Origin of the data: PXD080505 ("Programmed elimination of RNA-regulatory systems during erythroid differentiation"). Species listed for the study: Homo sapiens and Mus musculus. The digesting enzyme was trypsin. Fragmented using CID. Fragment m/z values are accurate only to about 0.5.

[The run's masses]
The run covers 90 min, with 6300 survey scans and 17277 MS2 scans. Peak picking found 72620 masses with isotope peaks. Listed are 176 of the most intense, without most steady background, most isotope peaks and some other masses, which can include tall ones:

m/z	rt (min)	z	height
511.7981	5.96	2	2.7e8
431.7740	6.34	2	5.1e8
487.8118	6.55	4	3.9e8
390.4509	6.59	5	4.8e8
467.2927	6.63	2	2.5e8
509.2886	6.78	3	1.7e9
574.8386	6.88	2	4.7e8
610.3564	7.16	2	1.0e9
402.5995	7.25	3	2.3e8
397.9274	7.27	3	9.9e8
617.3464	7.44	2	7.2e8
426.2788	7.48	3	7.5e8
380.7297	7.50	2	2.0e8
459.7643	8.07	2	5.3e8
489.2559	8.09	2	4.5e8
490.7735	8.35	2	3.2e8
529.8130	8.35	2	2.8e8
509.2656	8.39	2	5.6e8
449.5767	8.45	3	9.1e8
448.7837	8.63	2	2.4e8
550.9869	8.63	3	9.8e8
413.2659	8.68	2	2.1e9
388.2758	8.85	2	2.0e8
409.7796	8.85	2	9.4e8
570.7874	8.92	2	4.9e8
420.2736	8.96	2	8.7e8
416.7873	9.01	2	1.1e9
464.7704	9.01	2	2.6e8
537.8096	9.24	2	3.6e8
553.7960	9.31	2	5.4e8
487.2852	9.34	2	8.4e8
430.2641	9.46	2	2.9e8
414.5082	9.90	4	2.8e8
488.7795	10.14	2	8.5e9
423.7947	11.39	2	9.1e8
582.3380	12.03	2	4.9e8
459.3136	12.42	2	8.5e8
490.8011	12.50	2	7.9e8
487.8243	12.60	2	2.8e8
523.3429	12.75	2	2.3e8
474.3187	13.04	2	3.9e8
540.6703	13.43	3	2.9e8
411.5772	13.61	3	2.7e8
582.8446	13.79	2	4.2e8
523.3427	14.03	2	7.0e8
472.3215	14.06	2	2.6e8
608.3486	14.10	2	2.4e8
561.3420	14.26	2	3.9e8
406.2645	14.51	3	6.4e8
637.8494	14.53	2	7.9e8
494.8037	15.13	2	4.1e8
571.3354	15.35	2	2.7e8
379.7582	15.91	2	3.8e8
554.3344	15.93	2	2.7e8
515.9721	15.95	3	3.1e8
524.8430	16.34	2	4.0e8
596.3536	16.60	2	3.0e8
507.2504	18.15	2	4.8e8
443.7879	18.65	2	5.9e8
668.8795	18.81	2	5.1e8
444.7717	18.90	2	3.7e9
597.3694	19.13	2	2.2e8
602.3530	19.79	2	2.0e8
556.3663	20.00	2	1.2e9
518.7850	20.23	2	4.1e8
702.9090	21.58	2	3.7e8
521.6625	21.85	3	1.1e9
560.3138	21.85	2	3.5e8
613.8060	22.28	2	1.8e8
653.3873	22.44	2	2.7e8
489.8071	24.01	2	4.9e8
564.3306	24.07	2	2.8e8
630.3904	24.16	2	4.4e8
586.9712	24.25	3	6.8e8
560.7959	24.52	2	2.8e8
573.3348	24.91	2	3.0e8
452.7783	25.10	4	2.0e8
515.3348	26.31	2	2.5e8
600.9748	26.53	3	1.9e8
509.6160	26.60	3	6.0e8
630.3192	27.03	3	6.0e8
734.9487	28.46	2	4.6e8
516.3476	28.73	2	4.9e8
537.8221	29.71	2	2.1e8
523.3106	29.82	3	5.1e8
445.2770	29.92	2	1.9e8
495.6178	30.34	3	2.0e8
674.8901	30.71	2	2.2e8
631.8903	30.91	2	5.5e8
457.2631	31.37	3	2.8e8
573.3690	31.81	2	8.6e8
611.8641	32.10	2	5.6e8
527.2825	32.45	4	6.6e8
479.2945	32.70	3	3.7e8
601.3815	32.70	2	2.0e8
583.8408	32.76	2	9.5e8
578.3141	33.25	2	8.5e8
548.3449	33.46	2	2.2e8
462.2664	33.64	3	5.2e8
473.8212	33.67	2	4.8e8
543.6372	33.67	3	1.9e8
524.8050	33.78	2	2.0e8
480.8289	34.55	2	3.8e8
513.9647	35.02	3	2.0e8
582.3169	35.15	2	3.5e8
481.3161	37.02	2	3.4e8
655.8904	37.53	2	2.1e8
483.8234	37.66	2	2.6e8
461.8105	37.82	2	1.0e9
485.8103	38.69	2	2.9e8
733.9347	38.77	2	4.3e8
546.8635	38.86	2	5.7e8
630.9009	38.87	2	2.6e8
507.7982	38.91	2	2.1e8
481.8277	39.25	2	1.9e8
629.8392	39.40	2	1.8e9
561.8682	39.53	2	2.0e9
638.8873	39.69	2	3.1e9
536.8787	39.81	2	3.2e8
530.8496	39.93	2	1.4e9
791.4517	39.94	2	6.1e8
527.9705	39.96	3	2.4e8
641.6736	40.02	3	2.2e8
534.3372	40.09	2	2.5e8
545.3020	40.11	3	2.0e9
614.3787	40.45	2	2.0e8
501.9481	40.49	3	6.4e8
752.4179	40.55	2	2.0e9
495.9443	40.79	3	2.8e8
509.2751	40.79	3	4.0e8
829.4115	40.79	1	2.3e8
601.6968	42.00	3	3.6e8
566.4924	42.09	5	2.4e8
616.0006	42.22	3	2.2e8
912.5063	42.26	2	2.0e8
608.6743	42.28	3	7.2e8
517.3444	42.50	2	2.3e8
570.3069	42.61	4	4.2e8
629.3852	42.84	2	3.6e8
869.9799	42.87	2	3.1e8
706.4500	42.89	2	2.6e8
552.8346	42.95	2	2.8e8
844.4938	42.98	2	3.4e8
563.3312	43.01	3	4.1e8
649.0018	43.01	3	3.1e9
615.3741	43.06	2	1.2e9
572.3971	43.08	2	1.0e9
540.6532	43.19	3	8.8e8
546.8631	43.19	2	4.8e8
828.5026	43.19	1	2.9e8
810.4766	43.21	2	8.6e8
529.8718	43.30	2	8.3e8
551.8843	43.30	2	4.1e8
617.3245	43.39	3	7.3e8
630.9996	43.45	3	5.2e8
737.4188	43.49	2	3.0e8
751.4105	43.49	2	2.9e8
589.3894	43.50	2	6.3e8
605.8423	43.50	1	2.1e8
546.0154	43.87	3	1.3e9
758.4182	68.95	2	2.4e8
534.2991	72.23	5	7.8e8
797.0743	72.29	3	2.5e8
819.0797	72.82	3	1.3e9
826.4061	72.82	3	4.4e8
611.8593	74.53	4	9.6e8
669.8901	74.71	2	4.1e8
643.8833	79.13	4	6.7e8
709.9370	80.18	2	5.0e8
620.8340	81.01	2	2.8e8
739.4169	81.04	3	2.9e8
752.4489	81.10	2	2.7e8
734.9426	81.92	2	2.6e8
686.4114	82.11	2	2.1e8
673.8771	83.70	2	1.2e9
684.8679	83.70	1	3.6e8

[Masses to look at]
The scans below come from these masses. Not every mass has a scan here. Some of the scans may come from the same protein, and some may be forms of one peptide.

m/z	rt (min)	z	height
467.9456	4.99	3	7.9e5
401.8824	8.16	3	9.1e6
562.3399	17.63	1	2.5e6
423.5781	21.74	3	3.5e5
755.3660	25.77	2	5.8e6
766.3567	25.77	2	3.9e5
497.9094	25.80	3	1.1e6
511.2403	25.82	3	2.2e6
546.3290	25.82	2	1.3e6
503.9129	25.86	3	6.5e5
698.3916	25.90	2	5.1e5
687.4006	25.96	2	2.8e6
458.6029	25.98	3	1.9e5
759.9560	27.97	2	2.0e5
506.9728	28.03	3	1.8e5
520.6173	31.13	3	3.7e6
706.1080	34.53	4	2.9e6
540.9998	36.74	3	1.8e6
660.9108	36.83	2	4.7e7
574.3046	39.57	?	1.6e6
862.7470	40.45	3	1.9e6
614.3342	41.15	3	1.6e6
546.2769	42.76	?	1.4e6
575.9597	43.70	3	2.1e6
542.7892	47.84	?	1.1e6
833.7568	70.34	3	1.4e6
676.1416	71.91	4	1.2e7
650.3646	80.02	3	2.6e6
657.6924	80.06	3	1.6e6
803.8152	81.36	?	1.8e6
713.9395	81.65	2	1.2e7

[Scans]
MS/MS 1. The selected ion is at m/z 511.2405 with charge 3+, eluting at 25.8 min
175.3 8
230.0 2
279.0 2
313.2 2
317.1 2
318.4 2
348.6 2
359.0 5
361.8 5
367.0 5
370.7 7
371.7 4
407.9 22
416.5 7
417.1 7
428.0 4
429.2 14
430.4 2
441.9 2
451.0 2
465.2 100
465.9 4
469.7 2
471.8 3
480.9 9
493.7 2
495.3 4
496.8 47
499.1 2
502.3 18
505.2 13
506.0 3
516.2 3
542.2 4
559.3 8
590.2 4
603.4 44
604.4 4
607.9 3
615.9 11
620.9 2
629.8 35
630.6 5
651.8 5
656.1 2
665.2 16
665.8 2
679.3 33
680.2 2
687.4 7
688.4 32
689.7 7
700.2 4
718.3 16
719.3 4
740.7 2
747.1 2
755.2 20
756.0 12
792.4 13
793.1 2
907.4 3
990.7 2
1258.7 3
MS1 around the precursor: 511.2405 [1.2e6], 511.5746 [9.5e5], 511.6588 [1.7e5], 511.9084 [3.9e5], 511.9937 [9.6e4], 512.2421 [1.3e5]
What each peak is:
175.3 → y1 +R
502.3 → y4 +PMV
603.4 → y5 +T
370.7 → y6++ +D(+21.98)
471.8 → y8++ +SD
590.2 → b3 +(+229.16)-SLC(+57.02)
792.4 → b5 +SD
465.2 → b6++ +D(+21.98)
1258.7 → b9 +TPM
629.8 → b9++
679.3 → b10++ +V
620.9 → b9-H2O++
505.2 → precursor-H2O+++
604.4 → y5 13C
Call: (+229.16)-SLC(+57.02)SDDTPMVR with a sodium ion in place of a proton (+21.982 Da) (unlocalised) (prob. 90%)
Protein: Serine/threonine-protein phosphatase 2A 65 kDa regulatory subunit A beta isoform (Ppp2r1b, Q7TNP2)

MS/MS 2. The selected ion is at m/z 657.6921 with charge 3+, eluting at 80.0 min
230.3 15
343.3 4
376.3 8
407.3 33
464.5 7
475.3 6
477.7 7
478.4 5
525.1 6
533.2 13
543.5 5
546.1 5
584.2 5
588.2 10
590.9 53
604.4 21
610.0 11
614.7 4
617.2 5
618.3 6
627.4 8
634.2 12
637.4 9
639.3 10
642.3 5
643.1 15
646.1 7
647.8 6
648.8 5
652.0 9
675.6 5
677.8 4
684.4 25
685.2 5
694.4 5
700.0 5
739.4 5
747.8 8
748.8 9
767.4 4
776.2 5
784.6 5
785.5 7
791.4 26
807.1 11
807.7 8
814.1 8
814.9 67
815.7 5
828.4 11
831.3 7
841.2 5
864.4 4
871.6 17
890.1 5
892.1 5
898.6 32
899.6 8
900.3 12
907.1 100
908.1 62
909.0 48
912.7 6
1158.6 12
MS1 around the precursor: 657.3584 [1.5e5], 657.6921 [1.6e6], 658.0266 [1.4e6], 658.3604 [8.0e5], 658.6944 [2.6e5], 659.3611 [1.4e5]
What each peak is:
376.3 → y1 +K(+229.16)
791.4 → y5
684.4 → y10++
748.8 → y11++ +E
814.9 → y12++ +M
475.3 → b2 +(+229.16)-NM
604.4 → b3 +E
831.3 → b5 +LN
590.9 → b8++ +VLD(+21.98)
634.2 → b9++ +S
652.0 → precursor-H2O+++
Call: (+229.16)-NMELNVLDSLNTK(+229.16) with a sodium ion in place of a proton (+21.982 Da); the site is not settled (prob. 90%)
Protein: AP-3 complex subunit delta-1 (Ap3d1, O54774)

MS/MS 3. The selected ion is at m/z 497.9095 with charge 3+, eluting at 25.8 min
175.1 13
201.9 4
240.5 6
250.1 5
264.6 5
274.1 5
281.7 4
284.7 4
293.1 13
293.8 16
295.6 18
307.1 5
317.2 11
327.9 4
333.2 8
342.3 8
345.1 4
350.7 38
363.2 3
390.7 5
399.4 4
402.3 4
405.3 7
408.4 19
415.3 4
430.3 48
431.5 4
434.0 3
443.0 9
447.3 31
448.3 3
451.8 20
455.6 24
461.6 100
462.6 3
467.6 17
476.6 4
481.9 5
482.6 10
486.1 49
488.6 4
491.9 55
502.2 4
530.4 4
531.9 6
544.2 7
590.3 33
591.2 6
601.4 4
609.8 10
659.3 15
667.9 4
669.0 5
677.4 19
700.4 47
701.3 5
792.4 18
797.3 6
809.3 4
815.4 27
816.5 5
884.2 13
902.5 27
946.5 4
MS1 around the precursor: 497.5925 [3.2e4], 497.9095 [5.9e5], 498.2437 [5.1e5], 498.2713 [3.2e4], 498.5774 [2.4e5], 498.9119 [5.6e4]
Against scan 1, this peptide measures about 39.99 Da lighter. Recurring here: that scan's b3, b5, y1 and y4. Moved by the same mass, divided by the ion's charge: scan 1's b9++ to 609.8, y6++ to 350.7, y8++ to 451.8.
What each peak is:
175.1 → y1 +R
274.1 → y2 +V
405.3 → y3 +M
502.2 → y4 +P
293.1 → y5++ +T(-18.01)
700.4 → y6 +D
350.7 → y6++
815.4 → y7 +D
408.4 → y7++
902.5 → y8 +S
451.8 → y8++
531.9 → y9++ +C(+57.02)
317.2 → b1 +(+229.16)-S
430.3 → b2 +L
590.3 → b3 +C(+57.02)
677.4 → b4 +S
792.4 → b5 +D
609.8 → b9++
402.3 → a2
659.3 → b10++ or b4-H2O
491.9 → precursor-H2O+++
431.5 → b2 13C
591.2 → b3 13C
701.3 → y6 13C
816.5 → y7 13C
Call: (+229.16)-SLC(+57.02)SDDT(-18.01)PMVR (prob. 80%) or (+229.16)-SLC(+57.02)SDD(-18.01)TPMVR (prob. 5%)
Protein: Serine/threonine-protein phosphatase 2A 65 kDa regulatory subunit A beta isoform (Ppp2r1b, Q7TNP2)

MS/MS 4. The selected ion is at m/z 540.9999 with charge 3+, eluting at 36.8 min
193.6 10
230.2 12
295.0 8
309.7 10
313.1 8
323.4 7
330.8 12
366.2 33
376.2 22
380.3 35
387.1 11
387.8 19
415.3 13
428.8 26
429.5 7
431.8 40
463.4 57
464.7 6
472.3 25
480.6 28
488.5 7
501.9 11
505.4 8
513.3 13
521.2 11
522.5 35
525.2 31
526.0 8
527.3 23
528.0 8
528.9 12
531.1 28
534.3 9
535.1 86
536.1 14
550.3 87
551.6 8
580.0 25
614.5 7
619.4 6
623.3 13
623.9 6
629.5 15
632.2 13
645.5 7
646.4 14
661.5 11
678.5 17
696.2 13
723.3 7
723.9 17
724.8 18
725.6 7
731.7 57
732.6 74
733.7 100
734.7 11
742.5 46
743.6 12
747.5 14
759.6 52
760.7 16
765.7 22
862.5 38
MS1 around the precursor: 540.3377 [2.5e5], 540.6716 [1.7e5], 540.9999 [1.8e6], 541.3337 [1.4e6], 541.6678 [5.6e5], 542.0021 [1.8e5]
What each peak is:
376.2 → y1 +K(+229.16)
463.4 → y2 +S
550.3 → y3 +S
678.5 → y4 +Q
765.7 → y5 +S
862.5 → y6 +P
431.8 → y6++
488.5 → y7++ +L
646.4 → b3 +(+229.16)-RFL
759.6 → b4 +L
380.3 → b4++
428.8 → b5++ +P
472.3 → b6++ +S
580.0 → b8++ +QS
623.3 → b9++ +S
661.5 → y4-NH3
629.5 → b3-NH3
614.5 → b9-H2O++
505.4 → a2
535.1 → precursor-H2O+++
760.7 → b4 13C
Call: (+229.16)-RFLLPSQSSK(+229.16) (prob. 99%)
Protein: Pleckstrin homology domain-containing family F member 2 (Plekhf2, Q91WB4)

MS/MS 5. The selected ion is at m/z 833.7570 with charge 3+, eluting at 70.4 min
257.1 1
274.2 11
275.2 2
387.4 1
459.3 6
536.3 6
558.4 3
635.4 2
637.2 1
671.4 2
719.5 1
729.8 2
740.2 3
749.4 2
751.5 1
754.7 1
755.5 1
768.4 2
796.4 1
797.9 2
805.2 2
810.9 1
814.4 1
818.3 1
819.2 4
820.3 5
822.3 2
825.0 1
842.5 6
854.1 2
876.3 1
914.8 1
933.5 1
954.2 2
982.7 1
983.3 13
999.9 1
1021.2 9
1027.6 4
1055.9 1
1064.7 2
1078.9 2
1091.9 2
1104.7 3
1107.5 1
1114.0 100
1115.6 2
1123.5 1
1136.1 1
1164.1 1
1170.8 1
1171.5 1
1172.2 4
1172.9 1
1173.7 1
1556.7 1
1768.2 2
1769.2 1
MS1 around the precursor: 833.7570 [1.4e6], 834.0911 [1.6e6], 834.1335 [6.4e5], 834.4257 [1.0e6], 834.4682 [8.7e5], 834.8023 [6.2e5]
What each peak is:
274.2 → y2 +VR
1021.2 → y19++
459.3 → b2 +(+229.16)-ND
558.4 → b3 +V
1027.6 → b17++
1114.0 → b19++ +GD
854.1 → b14-H2O++
1104.7 → b19-H2O++
Call: (+229.16)-NDVITVQTPAFAESVTEGDVR, carrying a sodium ion in place of a proton (+21.982 Da) at an undetermined site (prob. 40%)
Protein: Dihydrolipoyllysine-residue succinyltransferase component of 2-oxoglutarate dehydrogenase complex, mitochondrial (Dlst, Q9D2G2), if the peptide is right

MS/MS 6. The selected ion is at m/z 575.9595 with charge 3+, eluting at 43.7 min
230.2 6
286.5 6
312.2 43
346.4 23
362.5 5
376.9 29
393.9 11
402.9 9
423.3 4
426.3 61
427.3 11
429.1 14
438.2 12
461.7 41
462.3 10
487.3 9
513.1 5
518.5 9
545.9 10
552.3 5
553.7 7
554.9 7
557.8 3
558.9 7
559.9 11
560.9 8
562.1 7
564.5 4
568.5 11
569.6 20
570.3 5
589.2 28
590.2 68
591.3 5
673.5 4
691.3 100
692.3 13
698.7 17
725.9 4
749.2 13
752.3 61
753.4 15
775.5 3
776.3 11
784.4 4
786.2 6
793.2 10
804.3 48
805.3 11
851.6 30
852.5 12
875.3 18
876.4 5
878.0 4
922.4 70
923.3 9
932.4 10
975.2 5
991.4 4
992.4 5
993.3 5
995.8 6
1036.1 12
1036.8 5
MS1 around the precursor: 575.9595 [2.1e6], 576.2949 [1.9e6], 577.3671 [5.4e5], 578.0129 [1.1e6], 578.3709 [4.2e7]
What each peak is:
312.2 → y2 +HR
590.2 → y4 +YD
691.3 → y5 +T
346.4 → y5++
804.3 → y6 +L
402.9 → y6++
875.3 → y7 +A
438.2 → y7++
569.6 → y9++ +YV
589.2 → b3 +(+229.16)-PMM
752.3 → b4 +Y
851.6 → b5 +V
426.3 → b5++
922.4 → b6 +A
461.7 → b6++
518.5 → b7++ +L
776.3 → b11++
429.1 → y7-H2O++
559.9 → b8-H2O++
591.3 → y4 13C
692.3 → y5 13C
753.4 → b4 13C
805.3 → y6 13C
852.5 → b5 13C
876.4 → y7 13C
923.3 → b6 13C
Call: (+229.16)-PMMYVALTYDHR (prob. 99%)
Protein: Dihydrolipoyllysine-residue succinyltransferase component of 2-oxoglutarate dehydrogenase complex, mitochondrial (Dlst, Q9D2G2)

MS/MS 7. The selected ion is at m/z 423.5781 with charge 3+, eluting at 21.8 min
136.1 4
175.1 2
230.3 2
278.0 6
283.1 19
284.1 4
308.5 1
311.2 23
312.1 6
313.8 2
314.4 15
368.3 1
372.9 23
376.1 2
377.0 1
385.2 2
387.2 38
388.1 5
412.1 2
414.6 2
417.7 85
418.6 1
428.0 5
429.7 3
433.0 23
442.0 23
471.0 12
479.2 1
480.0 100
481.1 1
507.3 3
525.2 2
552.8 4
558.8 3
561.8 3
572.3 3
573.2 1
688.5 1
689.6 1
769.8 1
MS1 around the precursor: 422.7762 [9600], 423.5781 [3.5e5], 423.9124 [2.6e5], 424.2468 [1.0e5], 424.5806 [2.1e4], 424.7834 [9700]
What each peak is:
175.1 → y1 +R
387.2 → y3 +PD
372.9 → y4++ +K(+229.16)
480.0 → y6++ +TL
311.2 → b2 +FY
412.1 → b3 +T
525.2 → b4 +L
442.0 → b5++ +K(+229.16)
471.0 → y6-H2O++
314.4 → y6-H2O+++
507.3 → b4-H2O
433.0 → b5-H2O++
283.1 → a2
417.7 → precursor-H2O+++
136.1 → imm(Y)
388.1 → y3 13C
Call: FYTLK(+229.16)PDR (prob. 99%)
Protein: NmrA-like family domain-containing protein 1 (Nmral1, Q8K2T1)

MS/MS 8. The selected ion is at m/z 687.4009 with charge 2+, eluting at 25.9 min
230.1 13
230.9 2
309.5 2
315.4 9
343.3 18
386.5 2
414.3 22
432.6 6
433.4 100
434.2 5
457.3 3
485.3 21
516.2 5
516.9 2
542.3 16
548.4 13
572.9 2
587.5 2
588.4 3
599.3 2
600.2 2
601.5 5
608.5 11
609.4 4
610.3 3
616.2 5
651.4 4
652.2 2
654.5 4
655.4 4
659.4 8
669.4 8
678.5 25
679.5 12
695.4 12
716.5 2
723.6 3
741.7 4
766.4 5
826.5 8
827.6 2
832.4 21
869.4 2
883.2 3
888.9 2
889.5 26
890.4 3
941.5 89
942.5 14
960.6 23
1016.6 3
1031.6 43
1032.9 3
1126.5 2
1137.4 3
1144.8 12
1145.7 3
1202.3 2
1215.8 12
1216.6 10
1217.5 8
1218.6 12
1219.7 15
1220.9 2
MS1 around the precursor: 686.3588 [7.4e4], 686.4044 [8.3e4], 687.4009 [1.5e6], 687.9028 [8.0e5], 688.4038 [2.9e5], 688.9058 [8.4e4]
What each peak is:
433.4 → y2 +GK(+229.16)
548.4 → y3 +D
695.4 → y4 +F
832.4 → y5 +H
889.5 → y6 +G
960.6 → y7 +A
1031.6 → y8 +A
516.2 → y8++
343.3 → b1 +(+229.16)-L
414.3 → b2 +A
485.3 → b3 +A
542.3 → b4 +G
826.5 → b6 +HF
941.5 → b7 +D
315.4 → a1
457.3 → a3
651.4 → a5
678.5 → precursor-H2O++
434.2 → y2 13C
827.6 → b6 13C
890.4 → y6 13C
Call: (+229.16)-LAAGHFDGK(+229.16) (prob. 99%)
Protein: NmrA-like family domain-containing protein 1 (Nmral1, Q8K2T1)

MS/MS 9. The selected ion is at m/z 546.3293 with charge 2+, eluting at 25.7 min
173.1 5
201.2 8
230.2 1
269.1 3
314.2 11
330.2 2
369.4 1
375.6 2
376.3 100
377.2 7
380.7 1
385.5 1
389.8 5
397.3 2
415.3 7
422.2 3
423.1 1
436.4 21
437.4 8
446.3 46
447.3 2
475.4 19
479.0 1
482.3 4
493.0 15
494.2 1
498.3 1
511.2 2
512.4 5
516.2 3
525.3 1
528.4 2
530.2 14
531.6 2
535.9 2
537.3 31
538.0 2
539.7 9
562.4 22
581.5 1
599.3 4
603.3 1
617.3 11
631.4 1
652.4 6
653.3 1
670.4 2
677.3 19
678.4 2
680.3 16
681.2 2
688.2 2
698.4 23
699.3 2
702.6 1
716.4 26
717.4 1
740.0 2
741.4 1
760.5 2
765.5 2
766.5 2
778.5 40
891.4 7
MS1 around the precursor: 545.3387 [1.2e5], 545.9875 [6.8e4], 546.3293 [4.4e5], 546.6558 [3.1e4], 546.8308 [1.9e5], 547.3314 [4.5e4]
What each peak is:
376.3 → y1 +K(+229.16)
475.4 → y2 +V
562.4 → y3 +S
677.3 → y4 +D
778.5 → y5 +T
389.8 → y5++
891.4 → y6 +I
446.3 → y6++
201.2 → b2 +SI
314.2 → b3 +I
415.3 → b4 +T
530.2 → b5 +D
617.3 → b6 +S
716.4 → b7 +V
330.2 → y4-H2O++
760.5 → y5-H2O
397.3 → b4-H2O
512.4 → b5-H2O
599.3 → b6-H2O
698.4 → b7-H2O
173.1 → a2
537.3 → precursor-H2O++
377.2 → y1 13C
678.4 → y4 13C
699.3 → b7-H2O 13C
717.4 → b7 13C
Call: SIITDSVK(+229.16) (prob. 99%)
Protein: Importin-9 (Ipo9, Q91YE6)

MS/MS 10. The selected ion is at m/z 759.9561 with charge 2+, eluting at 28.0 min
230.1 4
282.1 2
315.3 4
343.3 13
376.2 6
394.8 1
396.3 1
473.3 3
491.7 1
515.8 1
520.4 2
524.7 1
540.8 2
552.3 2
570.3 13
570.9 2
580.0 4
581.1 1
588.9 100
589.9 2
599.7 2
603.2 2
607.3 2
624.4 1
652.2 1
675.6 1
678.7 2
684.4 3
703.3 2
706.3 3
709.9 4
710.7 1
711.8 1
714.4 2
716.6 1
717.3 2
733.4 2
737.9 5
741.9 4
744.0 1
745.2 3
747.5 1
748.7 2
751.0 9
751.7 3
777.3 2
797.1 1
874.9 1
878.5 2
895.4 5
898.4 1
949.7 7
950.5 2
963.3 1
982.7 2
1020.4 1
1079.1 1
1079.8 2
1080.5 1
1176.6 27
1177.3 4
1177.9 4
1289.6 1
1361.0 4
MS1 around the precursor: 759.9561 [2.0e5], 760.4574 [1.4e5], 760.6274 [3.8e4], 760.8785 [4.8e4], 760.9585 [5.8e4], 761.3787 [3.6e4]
What each peak is:
376.2 → y1 +K(+229.16)
473.3 → y2 +P
570.3 → y3 +P
684.4 → y4 +N
895.4 → y6 +PN
1176.6 → y9 +PPS
588.9 → y9++
343.3 → b1 +(+229.16)-L
552.3 → y3-H2O
580.0 → y9-H2O++
607.3 → b4-NH3
703.3 → b5-H2O
315.3 → a1
751.0 → precursor-H2O++
Call: (+229.16)-LPPSPNNPPK(+229.16) (prob. 99%)
Protein: Mucin-7 (MUC7, Q8TAX7, Homo sapiens)

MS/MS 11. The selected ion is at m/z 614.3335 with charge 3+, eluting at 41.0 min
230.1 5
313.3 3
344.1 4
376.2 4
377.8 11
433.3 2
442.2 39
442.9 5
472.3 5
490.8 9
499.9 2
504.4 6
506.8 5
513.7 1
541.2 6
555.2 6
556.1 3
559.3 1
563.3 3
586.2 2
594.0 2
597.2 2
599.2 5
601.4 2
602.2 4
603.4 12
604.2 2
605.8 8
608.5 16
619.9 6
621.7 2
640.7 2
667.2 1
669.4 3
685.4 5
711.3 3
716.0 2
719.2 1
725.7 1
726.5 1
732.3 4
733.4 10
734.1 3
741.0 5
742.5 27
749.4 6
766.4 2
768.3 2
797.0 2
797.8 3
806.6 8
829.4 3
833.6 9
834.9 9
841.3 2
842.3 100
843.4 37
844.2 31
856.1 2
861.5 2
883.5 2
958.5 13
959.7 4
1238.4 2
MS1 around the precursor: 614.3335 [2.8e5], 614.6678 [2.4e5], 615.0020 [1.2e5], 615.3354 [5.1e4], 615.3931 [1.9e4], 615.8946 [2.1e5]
What each peak is: none
Call: none found

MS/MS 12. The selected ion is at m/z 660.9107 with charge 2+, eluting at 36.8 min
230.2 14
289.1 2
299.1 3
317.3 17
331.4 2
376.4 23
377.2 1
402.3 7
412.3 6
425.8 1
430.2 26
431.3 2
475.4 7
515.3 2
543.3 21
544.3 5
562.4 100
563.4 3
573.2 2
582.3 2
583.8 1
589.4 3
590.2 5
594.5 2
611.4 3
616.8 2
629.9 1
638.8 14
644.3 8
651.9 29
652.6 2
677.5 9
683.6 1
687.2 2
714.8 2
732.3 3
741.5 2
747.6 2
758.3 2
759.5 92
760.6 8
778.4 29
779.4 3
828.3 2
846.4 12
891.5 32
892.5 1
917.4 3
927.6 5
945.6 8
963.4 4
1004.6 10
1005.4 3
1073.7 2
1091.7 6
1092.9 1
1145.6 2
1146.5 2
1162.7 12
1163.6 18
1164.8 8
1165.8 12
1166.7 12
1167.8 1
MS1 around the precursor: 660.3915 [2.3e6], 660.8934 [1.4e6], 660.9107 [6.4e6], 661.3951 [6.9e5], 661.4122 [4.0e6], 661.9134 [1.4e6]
Against scan 9, the neutral mass is about 229.16 Da heavier. Recurring here: scan 9's y1, y2, y3, y4, y5 and y6. Shifted by that mass: scan 9's b2 to 430.2, b3 to 543.3, b4 to 644.3, b5 to 759.5, b6 to 846.4.
What each peak is:
376.4 → y1 +K(+229.16)
475.4 → y2 +V
562.4 → y3 +S
677.5 → y4 +D
778.4 → y5 +T
891.5 → y6 +I
1004.6 → y7 +I
317.3 → b1 +(+229.16)-S
430.2 → b2 +I
543.3 → b3 +I
644.3 → b4 +T
759.5 → b5 +D
846.4 → b6 +S
945.6 → b7 +V
412.3 → b2-H2O
741.5 → b5-H2O
828.3 → b6-H2O
927.6 → b7-H2O
402.3 → a2
651.9 → precursor-H2O++
377.2 → y1 13C
431.3 → b2 13C
563.4 → y3 13C
760.6 → b5 13C
779.4 → y5 13C
892.5 → y6 13C
Call: (+229.16)-SIITDSVK(+229.16) (prob. 99%)
Protein: Importin-9 (Ipo9, Q91YE6)

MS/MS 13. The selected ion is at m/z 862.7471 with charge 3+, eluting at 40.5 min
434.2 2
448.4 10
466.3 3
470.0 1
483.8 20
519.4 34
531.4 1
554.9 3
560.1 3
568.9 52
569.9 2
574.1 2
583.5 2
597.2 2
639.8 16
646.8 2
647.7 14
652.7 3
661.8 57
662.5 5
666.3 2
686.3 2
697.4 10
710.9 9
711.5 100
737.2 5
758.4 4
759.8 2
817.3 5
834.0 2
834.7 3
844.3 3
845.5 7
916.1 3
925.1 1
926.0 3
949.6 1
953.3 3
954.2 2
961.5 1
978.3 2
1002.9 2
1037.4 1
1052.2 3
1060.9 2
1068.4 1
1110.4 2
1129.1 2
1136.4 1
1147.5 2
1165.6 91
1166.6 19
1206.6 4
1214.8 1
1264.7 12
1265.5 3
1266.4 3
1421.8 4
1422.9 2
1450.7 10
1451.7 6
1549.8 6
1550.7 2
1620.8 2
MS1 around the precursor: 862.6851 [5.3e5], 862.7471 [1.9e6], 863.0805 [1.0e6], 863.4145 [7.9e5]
What each peak is:
466.3 → y3 +C(+57.02)MR
666.3 → y5 +TV
953.3 → y8 +SEA
1165.6 → y10 +PD
583.5 → y10++
1264.7 → y11 +V
1450.7 → y12 +W
1549.8 → y13 +V
1620.8 → y14 +A
758.4 → b5
448.4 → b6++ +H
483.8 → b7++ +A
519.4 → b8++ +A
568.9 → b9++ +V
661.8 → b10++ +W
1421.8 → b11 +V
711.5 → b11++
817.3 → b13++ +PD
1206.6 → b20++
1147.5 → y10-H2O
1052.2 → b18-H2O++
647.7 → y17-H2O+++ or y17-NH3+++
954.2 → y8 13C
1166.6 → y10 13C
1265.5 → y11 13C
1422.9 → b11 13C
1451.7 → y12 13C
1550.7 → y13 13C
Call: (+229.16)-TPSNEHAAVWVPDSEATVC(+57.02)MR (prob. 99%)
Protein: Pleckstrin homology domain-containing family F member 2 (Plekhf2, Q91WB4)

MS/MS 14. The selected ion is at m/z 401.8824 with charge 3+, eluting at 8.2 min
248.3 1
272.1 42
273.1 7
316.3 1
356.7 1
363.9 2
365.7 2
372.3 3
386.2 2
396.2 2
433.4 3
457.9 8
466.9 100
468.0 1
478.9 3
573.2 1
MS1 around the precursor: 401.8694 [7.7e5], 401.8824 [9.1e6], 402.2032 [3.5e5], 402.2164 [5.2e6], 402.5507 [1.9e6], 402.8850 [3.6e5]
What each peak is:
272.1 → y2 +PR
466.9 → b6++
457.9 → b6-H2O++
Call: (+229.16)-HYTVSDPR (prob. 90%)
Protein: Sorting nexin-15 (Snx15, Q91WE1)

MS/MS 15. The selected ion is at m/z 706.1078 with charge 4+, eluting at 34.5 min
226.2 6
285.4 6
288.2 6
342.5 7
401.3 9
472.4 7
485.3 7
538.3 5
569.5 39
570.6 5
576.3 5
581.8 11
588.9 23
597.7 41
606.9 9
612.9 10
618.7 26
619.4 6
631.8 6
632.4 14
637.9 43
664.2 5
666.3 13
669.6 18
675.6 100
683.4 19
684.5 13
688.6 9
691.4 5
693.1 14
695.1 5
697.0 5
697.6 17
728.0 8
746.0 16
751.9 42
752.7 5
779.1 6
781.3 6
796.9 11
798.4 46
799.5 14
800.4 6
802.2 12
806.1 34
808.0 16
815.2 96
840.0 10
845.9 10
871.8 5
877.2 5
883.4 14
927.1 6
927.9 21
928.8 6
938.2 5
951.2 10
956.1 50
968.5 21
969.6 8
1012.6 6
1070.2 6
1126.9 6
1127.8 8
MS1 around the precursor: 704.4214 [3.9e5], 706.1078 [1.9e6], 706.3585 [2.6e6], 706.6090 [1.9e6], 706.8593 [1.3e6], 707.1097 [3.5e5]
What each peak is:
288.2 → y2 +LR
401.3 → y3 +L
472.4 → y4 +A
569.5 → y5 +P
285.4 → y5++
683.4 → y6 +N
798.4 → y7 +D
968.5 → y9 +GL
597.7 → y11++ +PQ
927.1 → y18++
728.0 → b12++
815.2 → b14++ +SS
927.9 → b16++ +PQ
956.1 → b17++ +G
1012.6 → b18++ +L
1070.2 → b19++ +D
666.3 → y6-NH3
781.3 → y7-NH3
806.1 → b14-H2O++
570.6 → y5 13C
799.5 → y7 13C
969.6 → y9 13C
Call: (+229.16)-TQAQHSSPGEMASSPQGLDNPALLR (prob. 90%)
Protein: Protein DDI1 homolog 2 (Ddi2, A2ADY9)

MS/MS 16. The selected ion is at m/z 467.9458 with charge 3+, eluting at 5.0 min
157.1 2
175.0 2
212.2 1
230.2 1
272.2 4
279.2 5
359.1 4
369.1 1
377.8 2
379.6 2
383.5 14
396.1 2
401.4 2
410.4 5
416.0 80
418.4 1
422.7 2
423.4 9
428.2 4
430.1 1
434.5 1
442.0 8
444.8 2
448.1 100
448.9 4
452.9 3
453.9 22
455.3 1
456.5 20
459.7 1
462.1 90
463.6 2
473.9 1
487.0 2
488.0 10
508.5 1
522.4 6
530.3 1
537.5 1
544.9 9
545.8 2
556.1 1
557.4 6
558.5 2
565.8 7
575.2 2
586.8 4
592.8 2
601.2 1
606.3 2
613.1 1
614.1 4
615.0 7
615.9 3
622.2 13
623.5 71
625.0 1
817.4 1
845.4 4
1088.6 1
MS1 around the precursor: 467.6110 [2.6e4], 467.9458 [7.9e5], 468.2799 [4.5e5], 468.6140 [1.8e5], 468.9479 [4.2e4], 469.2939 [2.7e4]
What each peak is:
272.2 → y2 +PR
428.2 → y3 +R
557.4 → y4 +E
279.2 → y4++
522.4 → y6++ +K(+229.16)E
359.1 → b1 +(+229.16)-E
845.4 → b3 +K(+229.16)E
423.4 → b3++
488.0 → b4++ +E
565.8 → b5++ +R
157.1 → y1-H2O
462.1 → precursor-H2O+++
558.5 → y4 13C
Call: (+229.16)-EK(+229.16)EERPR (prob. 95%)
Protein: AP-3 complex subunit delta-1 (Ap3d1, O54774) (or a close relative)

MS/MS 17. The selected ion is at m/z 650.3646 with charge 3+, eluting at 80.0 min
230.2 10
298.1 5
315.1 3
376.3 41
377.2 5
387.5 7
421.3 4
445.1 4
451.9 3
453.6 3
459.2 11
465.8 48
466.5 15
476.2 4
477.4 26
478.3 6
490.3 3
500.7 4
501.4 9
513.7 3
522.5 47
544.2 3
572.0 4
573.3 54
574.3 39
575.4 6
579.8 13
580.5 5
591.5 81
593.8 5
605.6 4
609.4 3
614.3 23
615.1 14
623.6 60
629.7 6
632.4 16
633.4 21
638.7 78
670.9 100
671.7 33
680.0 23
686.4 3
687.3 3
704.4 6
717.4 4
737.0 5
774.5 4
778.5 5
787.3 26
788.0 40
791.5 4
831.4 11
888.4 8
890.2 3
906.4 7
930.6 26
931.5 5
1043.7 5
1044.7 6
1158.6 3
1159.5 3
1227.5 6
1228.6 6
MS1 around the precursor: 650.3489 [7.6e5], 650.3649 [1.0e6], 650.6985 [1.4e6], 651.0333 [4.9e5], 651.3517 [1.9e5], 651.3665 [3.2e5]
Relative to scan 2, this peptide measures about 21.98 Da lighter. Shared peaks include that scan's b5, y1 and y5. Moved by the same mass, divided by the ion's charge: that scan's b8++ to 579.8, b9++ to 623.6.
What each peak is:
376.3 → y1 +K(+229.16)
477.4 → y2 +T
591.5 → y3 +N
704.4 → y4 +L
791.5 → y5 +S
717.4 → b4
831.4 → b5 +N
930.6 → b6 +V
465.8 → b6++
1043.7 → b7 +L
522.5 → b7++
1158.6 → b8 +D
579.8 → b8++
623.6 → b9++ +S
680.0 → b10++ +L
737.0 → b11++ +N
787.3 → b12++ +T
686.4 → y4-H2O
774.5 → y5-NH3
501.4 → y7-H2O++
1228.6 → b9-NH3
614.3 → b9-H2O++
670.9 → b10-H2O++
778.5 → b12-H2O++
377.2 → y1 13C
478.3 → y2 13C
931.5 → b6 13C
Call: (+229.16)-NMELNVLDSLNTK(+229.16) (prob. 99%)
Protein: AP-3 complex subunit delta-1 (Ap3d1, O54774)

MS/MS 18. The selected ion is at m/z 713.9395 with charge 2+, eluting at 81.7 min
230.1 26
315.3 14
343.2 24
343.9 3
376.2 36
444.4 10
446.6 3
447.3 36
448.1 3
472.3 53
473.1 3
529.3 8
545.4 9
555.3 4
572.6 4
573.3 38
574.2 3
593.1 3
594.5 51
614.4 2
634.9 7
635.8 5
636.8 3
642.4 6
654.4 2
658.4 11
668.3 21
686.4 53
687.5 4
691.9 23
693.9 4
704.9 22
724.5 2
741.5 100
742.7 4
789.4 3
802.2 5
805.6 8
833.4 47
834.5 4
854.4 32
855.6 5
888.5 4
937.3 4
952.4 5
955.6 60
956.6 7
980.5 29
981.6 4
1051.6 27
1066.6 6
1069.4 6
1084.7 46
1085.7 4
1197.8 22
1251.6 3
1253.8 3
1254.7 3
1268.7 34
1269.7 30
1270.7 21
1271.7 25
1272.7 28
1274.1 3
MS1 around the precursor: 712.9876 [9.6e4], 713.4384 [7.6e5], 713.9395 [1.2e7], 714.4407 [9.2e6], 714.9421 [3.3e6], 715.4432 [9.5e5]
What each peak is:
376.2 → y1 +K(+229.16)
447.3 → y2 +A
594.5 → y3 +F
741.5 → y4 +F
854.4 → y5 +I
955.6 → y6 +T
1084.7 → y7 +E
343.2 → b1 +(+229.16)-L
472.3 → b2 +E
573.3 → b3 +T
686.4 → b4 +I
833.4 → b5 +F
980.5 → b6 +F
1051.6 → b7 +A
724.5 → y4-NH3
1066.6 → y7-H2O
555.3 → b3-H2O
668.3 → b4-H2O
315.3 → a1
444.4 → a2
545.4 → a3
658.4 → a4
805.6 → a5
704.9 → precursor-H2O++
574.2 → b3 13C
687.5 → b4 13C
834.5 → b5 13C
855.6 → y5 13C
956.6 → y6 13C
981.6 → b6 13C
1085.7 → y7 13C
Call: (+229.16)-LETIFFAK(+229.16) (prob. 99%)
Protein: Ubiquitin carboxyl-terminal hydrolase isozyme L5 (Uchl5, Q9WUP7)

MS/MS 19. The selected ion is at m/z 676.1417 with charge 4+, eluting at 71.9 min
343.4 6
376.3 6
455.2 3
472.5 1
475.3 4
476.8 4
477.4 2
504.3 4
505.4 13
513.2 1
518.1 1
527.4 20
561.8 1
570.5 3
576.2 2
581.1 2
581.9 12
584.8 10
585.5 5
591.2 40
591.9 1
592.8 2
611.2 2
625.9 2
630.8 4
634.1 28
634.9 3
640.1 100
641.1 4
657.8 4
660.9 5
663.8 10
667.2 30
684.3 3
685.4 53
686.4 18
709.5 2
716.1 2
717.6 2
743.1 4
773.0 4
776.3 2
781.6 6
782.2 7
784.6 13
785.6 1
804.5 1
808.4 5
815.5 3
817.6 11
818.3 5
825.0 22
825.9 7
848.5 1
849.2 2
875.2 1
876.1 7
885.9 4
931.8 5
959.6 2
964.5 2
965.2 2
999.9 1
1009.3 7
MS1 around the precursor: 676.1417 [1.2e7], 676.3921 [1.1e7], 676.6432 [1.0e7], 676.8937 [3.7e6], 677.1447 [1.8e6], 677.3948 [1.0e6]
What each peak is:
376.3 → y1 +K(+229.16)
475.3 → y2 +V
685.4 → y4 +PL
784.6 → y5 +V
825.0 → y13++
815.5 → b5
476.8 → b6++ +H
527.4 → b7++ +T
660.9 → b10++ +PVA
817.6 → b13++ +LEA
885.9 → b14++ +H
591.2 → b14+++
640.1 → b15+++ +F
785.6 → y5 13C
Call: (+229.16)-QISQEHTPVALEAHFVPLVK(+229.16) (prob. 99%)
Protein: Serine/threonine-protein phosphatase 2A 65 kDa regulatory subunit A beta isoform (Ppp2r1b, Q7TNP2)

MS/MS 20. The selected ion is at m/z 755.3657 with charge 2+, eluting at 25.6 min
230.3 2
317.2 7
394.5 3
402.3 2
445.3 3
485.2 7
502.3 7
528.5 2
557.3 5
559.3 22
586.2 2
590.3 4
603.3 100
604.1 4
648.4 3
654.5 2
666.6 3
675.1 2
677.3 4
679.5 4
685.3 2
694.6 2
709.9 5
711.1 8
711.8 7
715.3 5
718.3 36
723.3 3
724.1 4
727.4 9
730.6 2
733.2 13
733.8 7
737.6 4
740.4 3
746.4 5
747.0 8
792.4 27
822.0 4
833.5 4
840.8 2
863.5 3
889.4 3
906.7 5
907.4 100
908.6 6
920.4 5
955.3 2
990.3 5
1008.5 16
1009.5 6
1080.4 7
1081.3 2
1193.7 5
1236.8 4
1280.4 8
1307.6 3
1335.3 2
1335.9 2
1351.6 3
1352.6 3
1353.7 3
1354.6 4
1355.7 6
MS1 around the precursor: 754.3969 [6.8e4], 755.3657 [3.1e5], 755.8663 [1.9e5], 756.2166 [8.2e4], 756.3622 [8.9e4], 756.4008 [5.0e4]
Against scan 1, the neutral mass is about 21.98 Da lighter. The peaks in common include that scan's b3, b5, y4 and y5.
What each peak is:
502.3 → y4
603.3 → y5 +T
718.3 → y6 +D
920.4 → y8 +SD
1080.4 → y9 +C(+57.02)
317.2 → b1 +(+229.16)-S
590.3 → b3 +LC(+57.02)
677.3 → b4 +S
792.4 → b5 +D
907.4 → b6 +D
1008.5 → b7 +T
485.2 → y4-NH3
586.2 → y5-NH3
889.4 → b6-H2O
402.3 → a2
1307.6 → a10
746.4 → precursor-H2O++
908.6 → b6 13C
1009.5 → b7 13C
1081.3 → y9 13C
Call: (+229.16)-SLC(+57.02)SDDTPMVR (prob. 99%)
Protein: Serine/threonine-protein phosphatase 2A 65 kDa regulatory subunit A beta isoform (Ppp2r1b, Q7TNP2)

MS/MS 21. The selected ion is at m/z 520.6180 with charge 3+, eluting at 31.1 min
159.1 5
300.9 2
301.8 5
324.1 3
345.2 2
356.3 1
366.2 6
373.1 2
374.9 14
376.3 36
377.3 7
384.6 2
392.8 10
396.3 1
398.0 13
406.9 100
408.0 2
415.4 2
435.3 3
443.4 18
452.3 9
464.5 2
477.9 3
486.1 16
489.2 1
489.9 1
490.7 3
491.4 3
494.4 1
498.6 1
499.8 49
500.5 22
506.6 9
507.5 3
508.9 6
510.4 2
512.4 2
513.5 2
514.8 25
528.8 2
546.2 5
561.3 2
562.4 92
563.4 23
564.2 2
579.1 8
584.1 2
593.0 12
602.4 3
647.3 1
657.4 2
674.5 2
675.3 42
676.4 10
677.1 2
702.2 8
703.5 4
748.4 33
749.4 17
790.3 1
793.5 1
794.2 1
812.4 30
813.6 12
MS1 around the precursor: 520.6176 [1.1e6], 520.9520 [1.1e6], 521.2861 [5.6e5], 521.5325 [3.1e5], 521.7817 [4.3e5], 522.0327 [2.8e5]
What each peak is:
376.3 → y1 +K(+229.16)
562.4 → y2 +W
748.4 → y3 +W
374.9 → y3++
443.4 → y4++ +H
546.2 → b4
675.3 → b5 +E
812.4 → b6 +H
406.9 → b6++
499.8 → b7++ +W
593.0 → b8++ +W
514.8 → precursor-H2O+++
159.1 → imm(W)
377.3 → y1 13C
563.4 → y2 13C
676.4 → b5 13C
749.4 → y3 13C
813.6 → b6 13C
Call: (+229.16)-ASGTEHWWK(+229.16) (prob. 98%)
Protein: Importin-9 (Ipo9, Q91YE6)

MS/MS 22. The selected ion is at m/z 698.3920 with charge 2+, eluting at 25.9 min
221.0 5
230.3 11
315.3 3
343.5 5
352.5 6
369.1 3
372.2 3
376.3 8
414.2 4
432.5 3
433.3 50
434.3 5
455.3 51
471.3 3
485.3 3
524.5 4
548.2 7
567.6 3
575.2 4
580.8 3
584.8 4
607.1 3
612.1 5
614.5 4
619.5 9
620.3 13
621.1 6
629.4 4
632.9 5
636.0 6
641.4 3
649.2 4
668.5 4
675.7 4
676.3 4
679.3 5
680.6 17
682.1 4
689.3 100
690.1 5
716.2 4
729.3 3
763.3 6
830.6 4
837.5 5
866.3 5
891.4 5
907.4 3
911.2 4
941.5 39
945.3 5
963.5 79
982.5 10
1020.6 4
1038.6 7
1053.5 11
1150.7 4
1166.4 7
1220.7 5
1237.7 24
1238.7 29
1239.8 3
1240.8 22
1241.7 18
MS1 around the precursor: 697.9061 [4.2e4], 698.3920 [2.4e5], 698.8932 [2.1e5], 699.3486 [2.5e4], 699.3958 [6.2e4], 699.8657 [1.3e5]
Against scan 8, the neutral mass is about 21.98 Da heavier. The peaks in common include scan 8's b2, b3 and y2. Moved by the same mass: that scan's b7 to 963.5, y7 to 982.5, y8 to 1053.5.
What each peak is:
376.3 → y1 +K(+229.16)
433.3 → y2 +G
982.5 → y7
1053.5 → y8 +A
414.2 → b2 +(+229.16)-LA
485.3 → b3 +A
679.3 → b5 +GH
963.5 → b7 +FD(+21.98)
1020.6 → b8 +G
837.5 → y5-NH3
315.3 → a1
689.3 → precursor-H2O++
434.3 → y2 13C
Call: (+229.16)-LAAGHFDGK(+229.16) and a sodium ion in place of a proton (+21.982 Da), position not fixed by the fragments (prob. 90%)
Protein: NmrA-like family domain-containing protein 1 (Nmral1, Q8K2T1)

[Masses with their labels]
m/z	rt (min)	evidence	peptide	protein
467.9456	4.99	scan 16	(+229.16)-EK(+229.16)EERPR	Ap3d1 (or a close relative)
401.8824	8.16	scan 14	(+229.16)-HYTVSDPR	Snx15
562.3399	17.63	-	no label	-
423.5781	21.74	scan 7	FYTLK(+229.16)PDR	Nmral1
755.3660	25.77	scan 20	(+229.16)-SLC(+57.02)SDDTPMVR	Ppp2r1b
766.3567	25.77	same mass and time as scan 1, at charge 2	(+229.16)-SLC(+57.02)SDDTPMVR with a sodium ion in place of a proton (+21.982 Da); the site is not settled	Ppp2r1b
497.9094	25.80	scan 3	(+229.16)-SLC(+57.02)SDDT(-18.01)PMVR (site uncertain)	Ppp2r1b
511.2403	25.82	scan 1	(+229.16)-SLC(+57.02)SDDTPMVR with a sodium ion in place of a proton (+21.982 Da); the site is not settled	Ppp2r1b
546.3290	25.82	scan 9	SIITDSVK(+229.16)	Ipo9
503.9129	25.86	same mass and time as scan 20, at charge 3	(+229.16)-SLC(+57.02)SDDTPMVR	Ppp2r1b
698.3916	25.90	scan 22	(+229.16)-LAAGHFDGK(+229.16) with a sodium ion in place of a proton (+21.982 Da); the site is not settled	Nmral1
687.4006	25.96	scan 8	(+229.16)-LAAGHFDGK(+229.16)	Nmral1
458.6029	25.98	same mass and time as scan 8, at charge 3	(+229.16)-LAAGHFDGK(+229.16)	Nmral1
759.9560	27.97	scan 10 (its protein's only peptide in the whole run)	(+229.16)-LPPSPNNPPK(+229.16)	MUC7 (rests on one peptide)
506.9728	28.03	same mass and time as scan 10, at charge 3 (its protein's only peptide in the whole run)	(+229.16)-LPPSPNNPPK(+229.16)	MUC7 (rests on one peptide)
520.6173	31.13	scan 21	(+229.16)-ASGTEHWWK(+229.16)	Ipo9
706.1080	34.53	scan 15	(+229.16)-TQAQHSSPGEMASSPQGLDNPALLR	Ddi2
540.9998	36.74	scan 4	(+229.16)-RFLLPSQSSK(+229.16)	Plekhf2
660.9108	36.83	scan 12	(+229.16)-SIITDSVK(+229.16)	Ipo9
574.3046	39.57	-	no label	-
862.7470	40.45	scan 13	(+229.16)-TPSNEHAAVWVPDSEATVC(+57.02)MR	Plekhf2
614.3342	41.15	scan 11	no label	-
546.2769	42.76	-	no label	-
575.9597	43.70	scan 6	(+229.16)-PMMYVALTYDHR	Dlst
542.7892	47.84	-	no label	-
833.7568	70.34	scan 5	(+229.16)-NDVITVQTPAFAESVTEGDVR + a sodium ion in place of a proton (+21.982 Da) (site open) (only a guess)	Dlst, if the peptide is right
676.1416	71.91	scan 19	(+229.16)-QISQEHTPVALEAHFVPLVK(+229.16)	Ppp2r1b
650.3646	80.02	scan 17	(+229.16)-NMELNVLDSLNTK(+229.16)	Ap3d1
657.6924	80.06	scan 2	(+229.16)-NMELNVLDSLNTK(+229.16) plus a sodium ion in place of a proton (+21.982 Da), site not determined	Ap3d1
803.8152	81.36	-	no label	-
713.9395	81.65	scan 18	(+229.16)-LETIFFAK(+229.16)	Uchl5

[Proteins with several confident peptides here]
- Scans 1, 3, 19 and 20: 2 peptides of Serine/threonine-protein phosphatase 2A 65 kDa regulatory subunit A beta isoform (Ppp2r1b, Q7TNP2). These scans cover residues 126-145 and 184-194 of its 601 residues.
- Scans 2, 16 and 17: 2 peptides of AP-3 complex subunit delta-1 (Ap3d1, O54774). These scans cover residues 930-936 and 1009-1021 of its 1199 residues. 1 of the peptides could also come from a close relative.
- Scans 4 and 13: 2 peptides of Pleckstrin homology domain-containing family F member 2 (Plekhf2, Q91WB4). These scans cover residues 140-160 and 190-199 of its 249 residues.
- Scans 7, 8 and 22: 2 peptides of NmrA-like family domain-containing protein 1 (Nmral1, Q8K2T1). These scans cover residues 135-143 and 273-280 of its 309 residues.
- Scans 9, 12 and 21: 2 peptides of Importin-9 (Ipo9, Q91YE6). These scans cover residues 437-445 and 459-466 of its 1041 residues.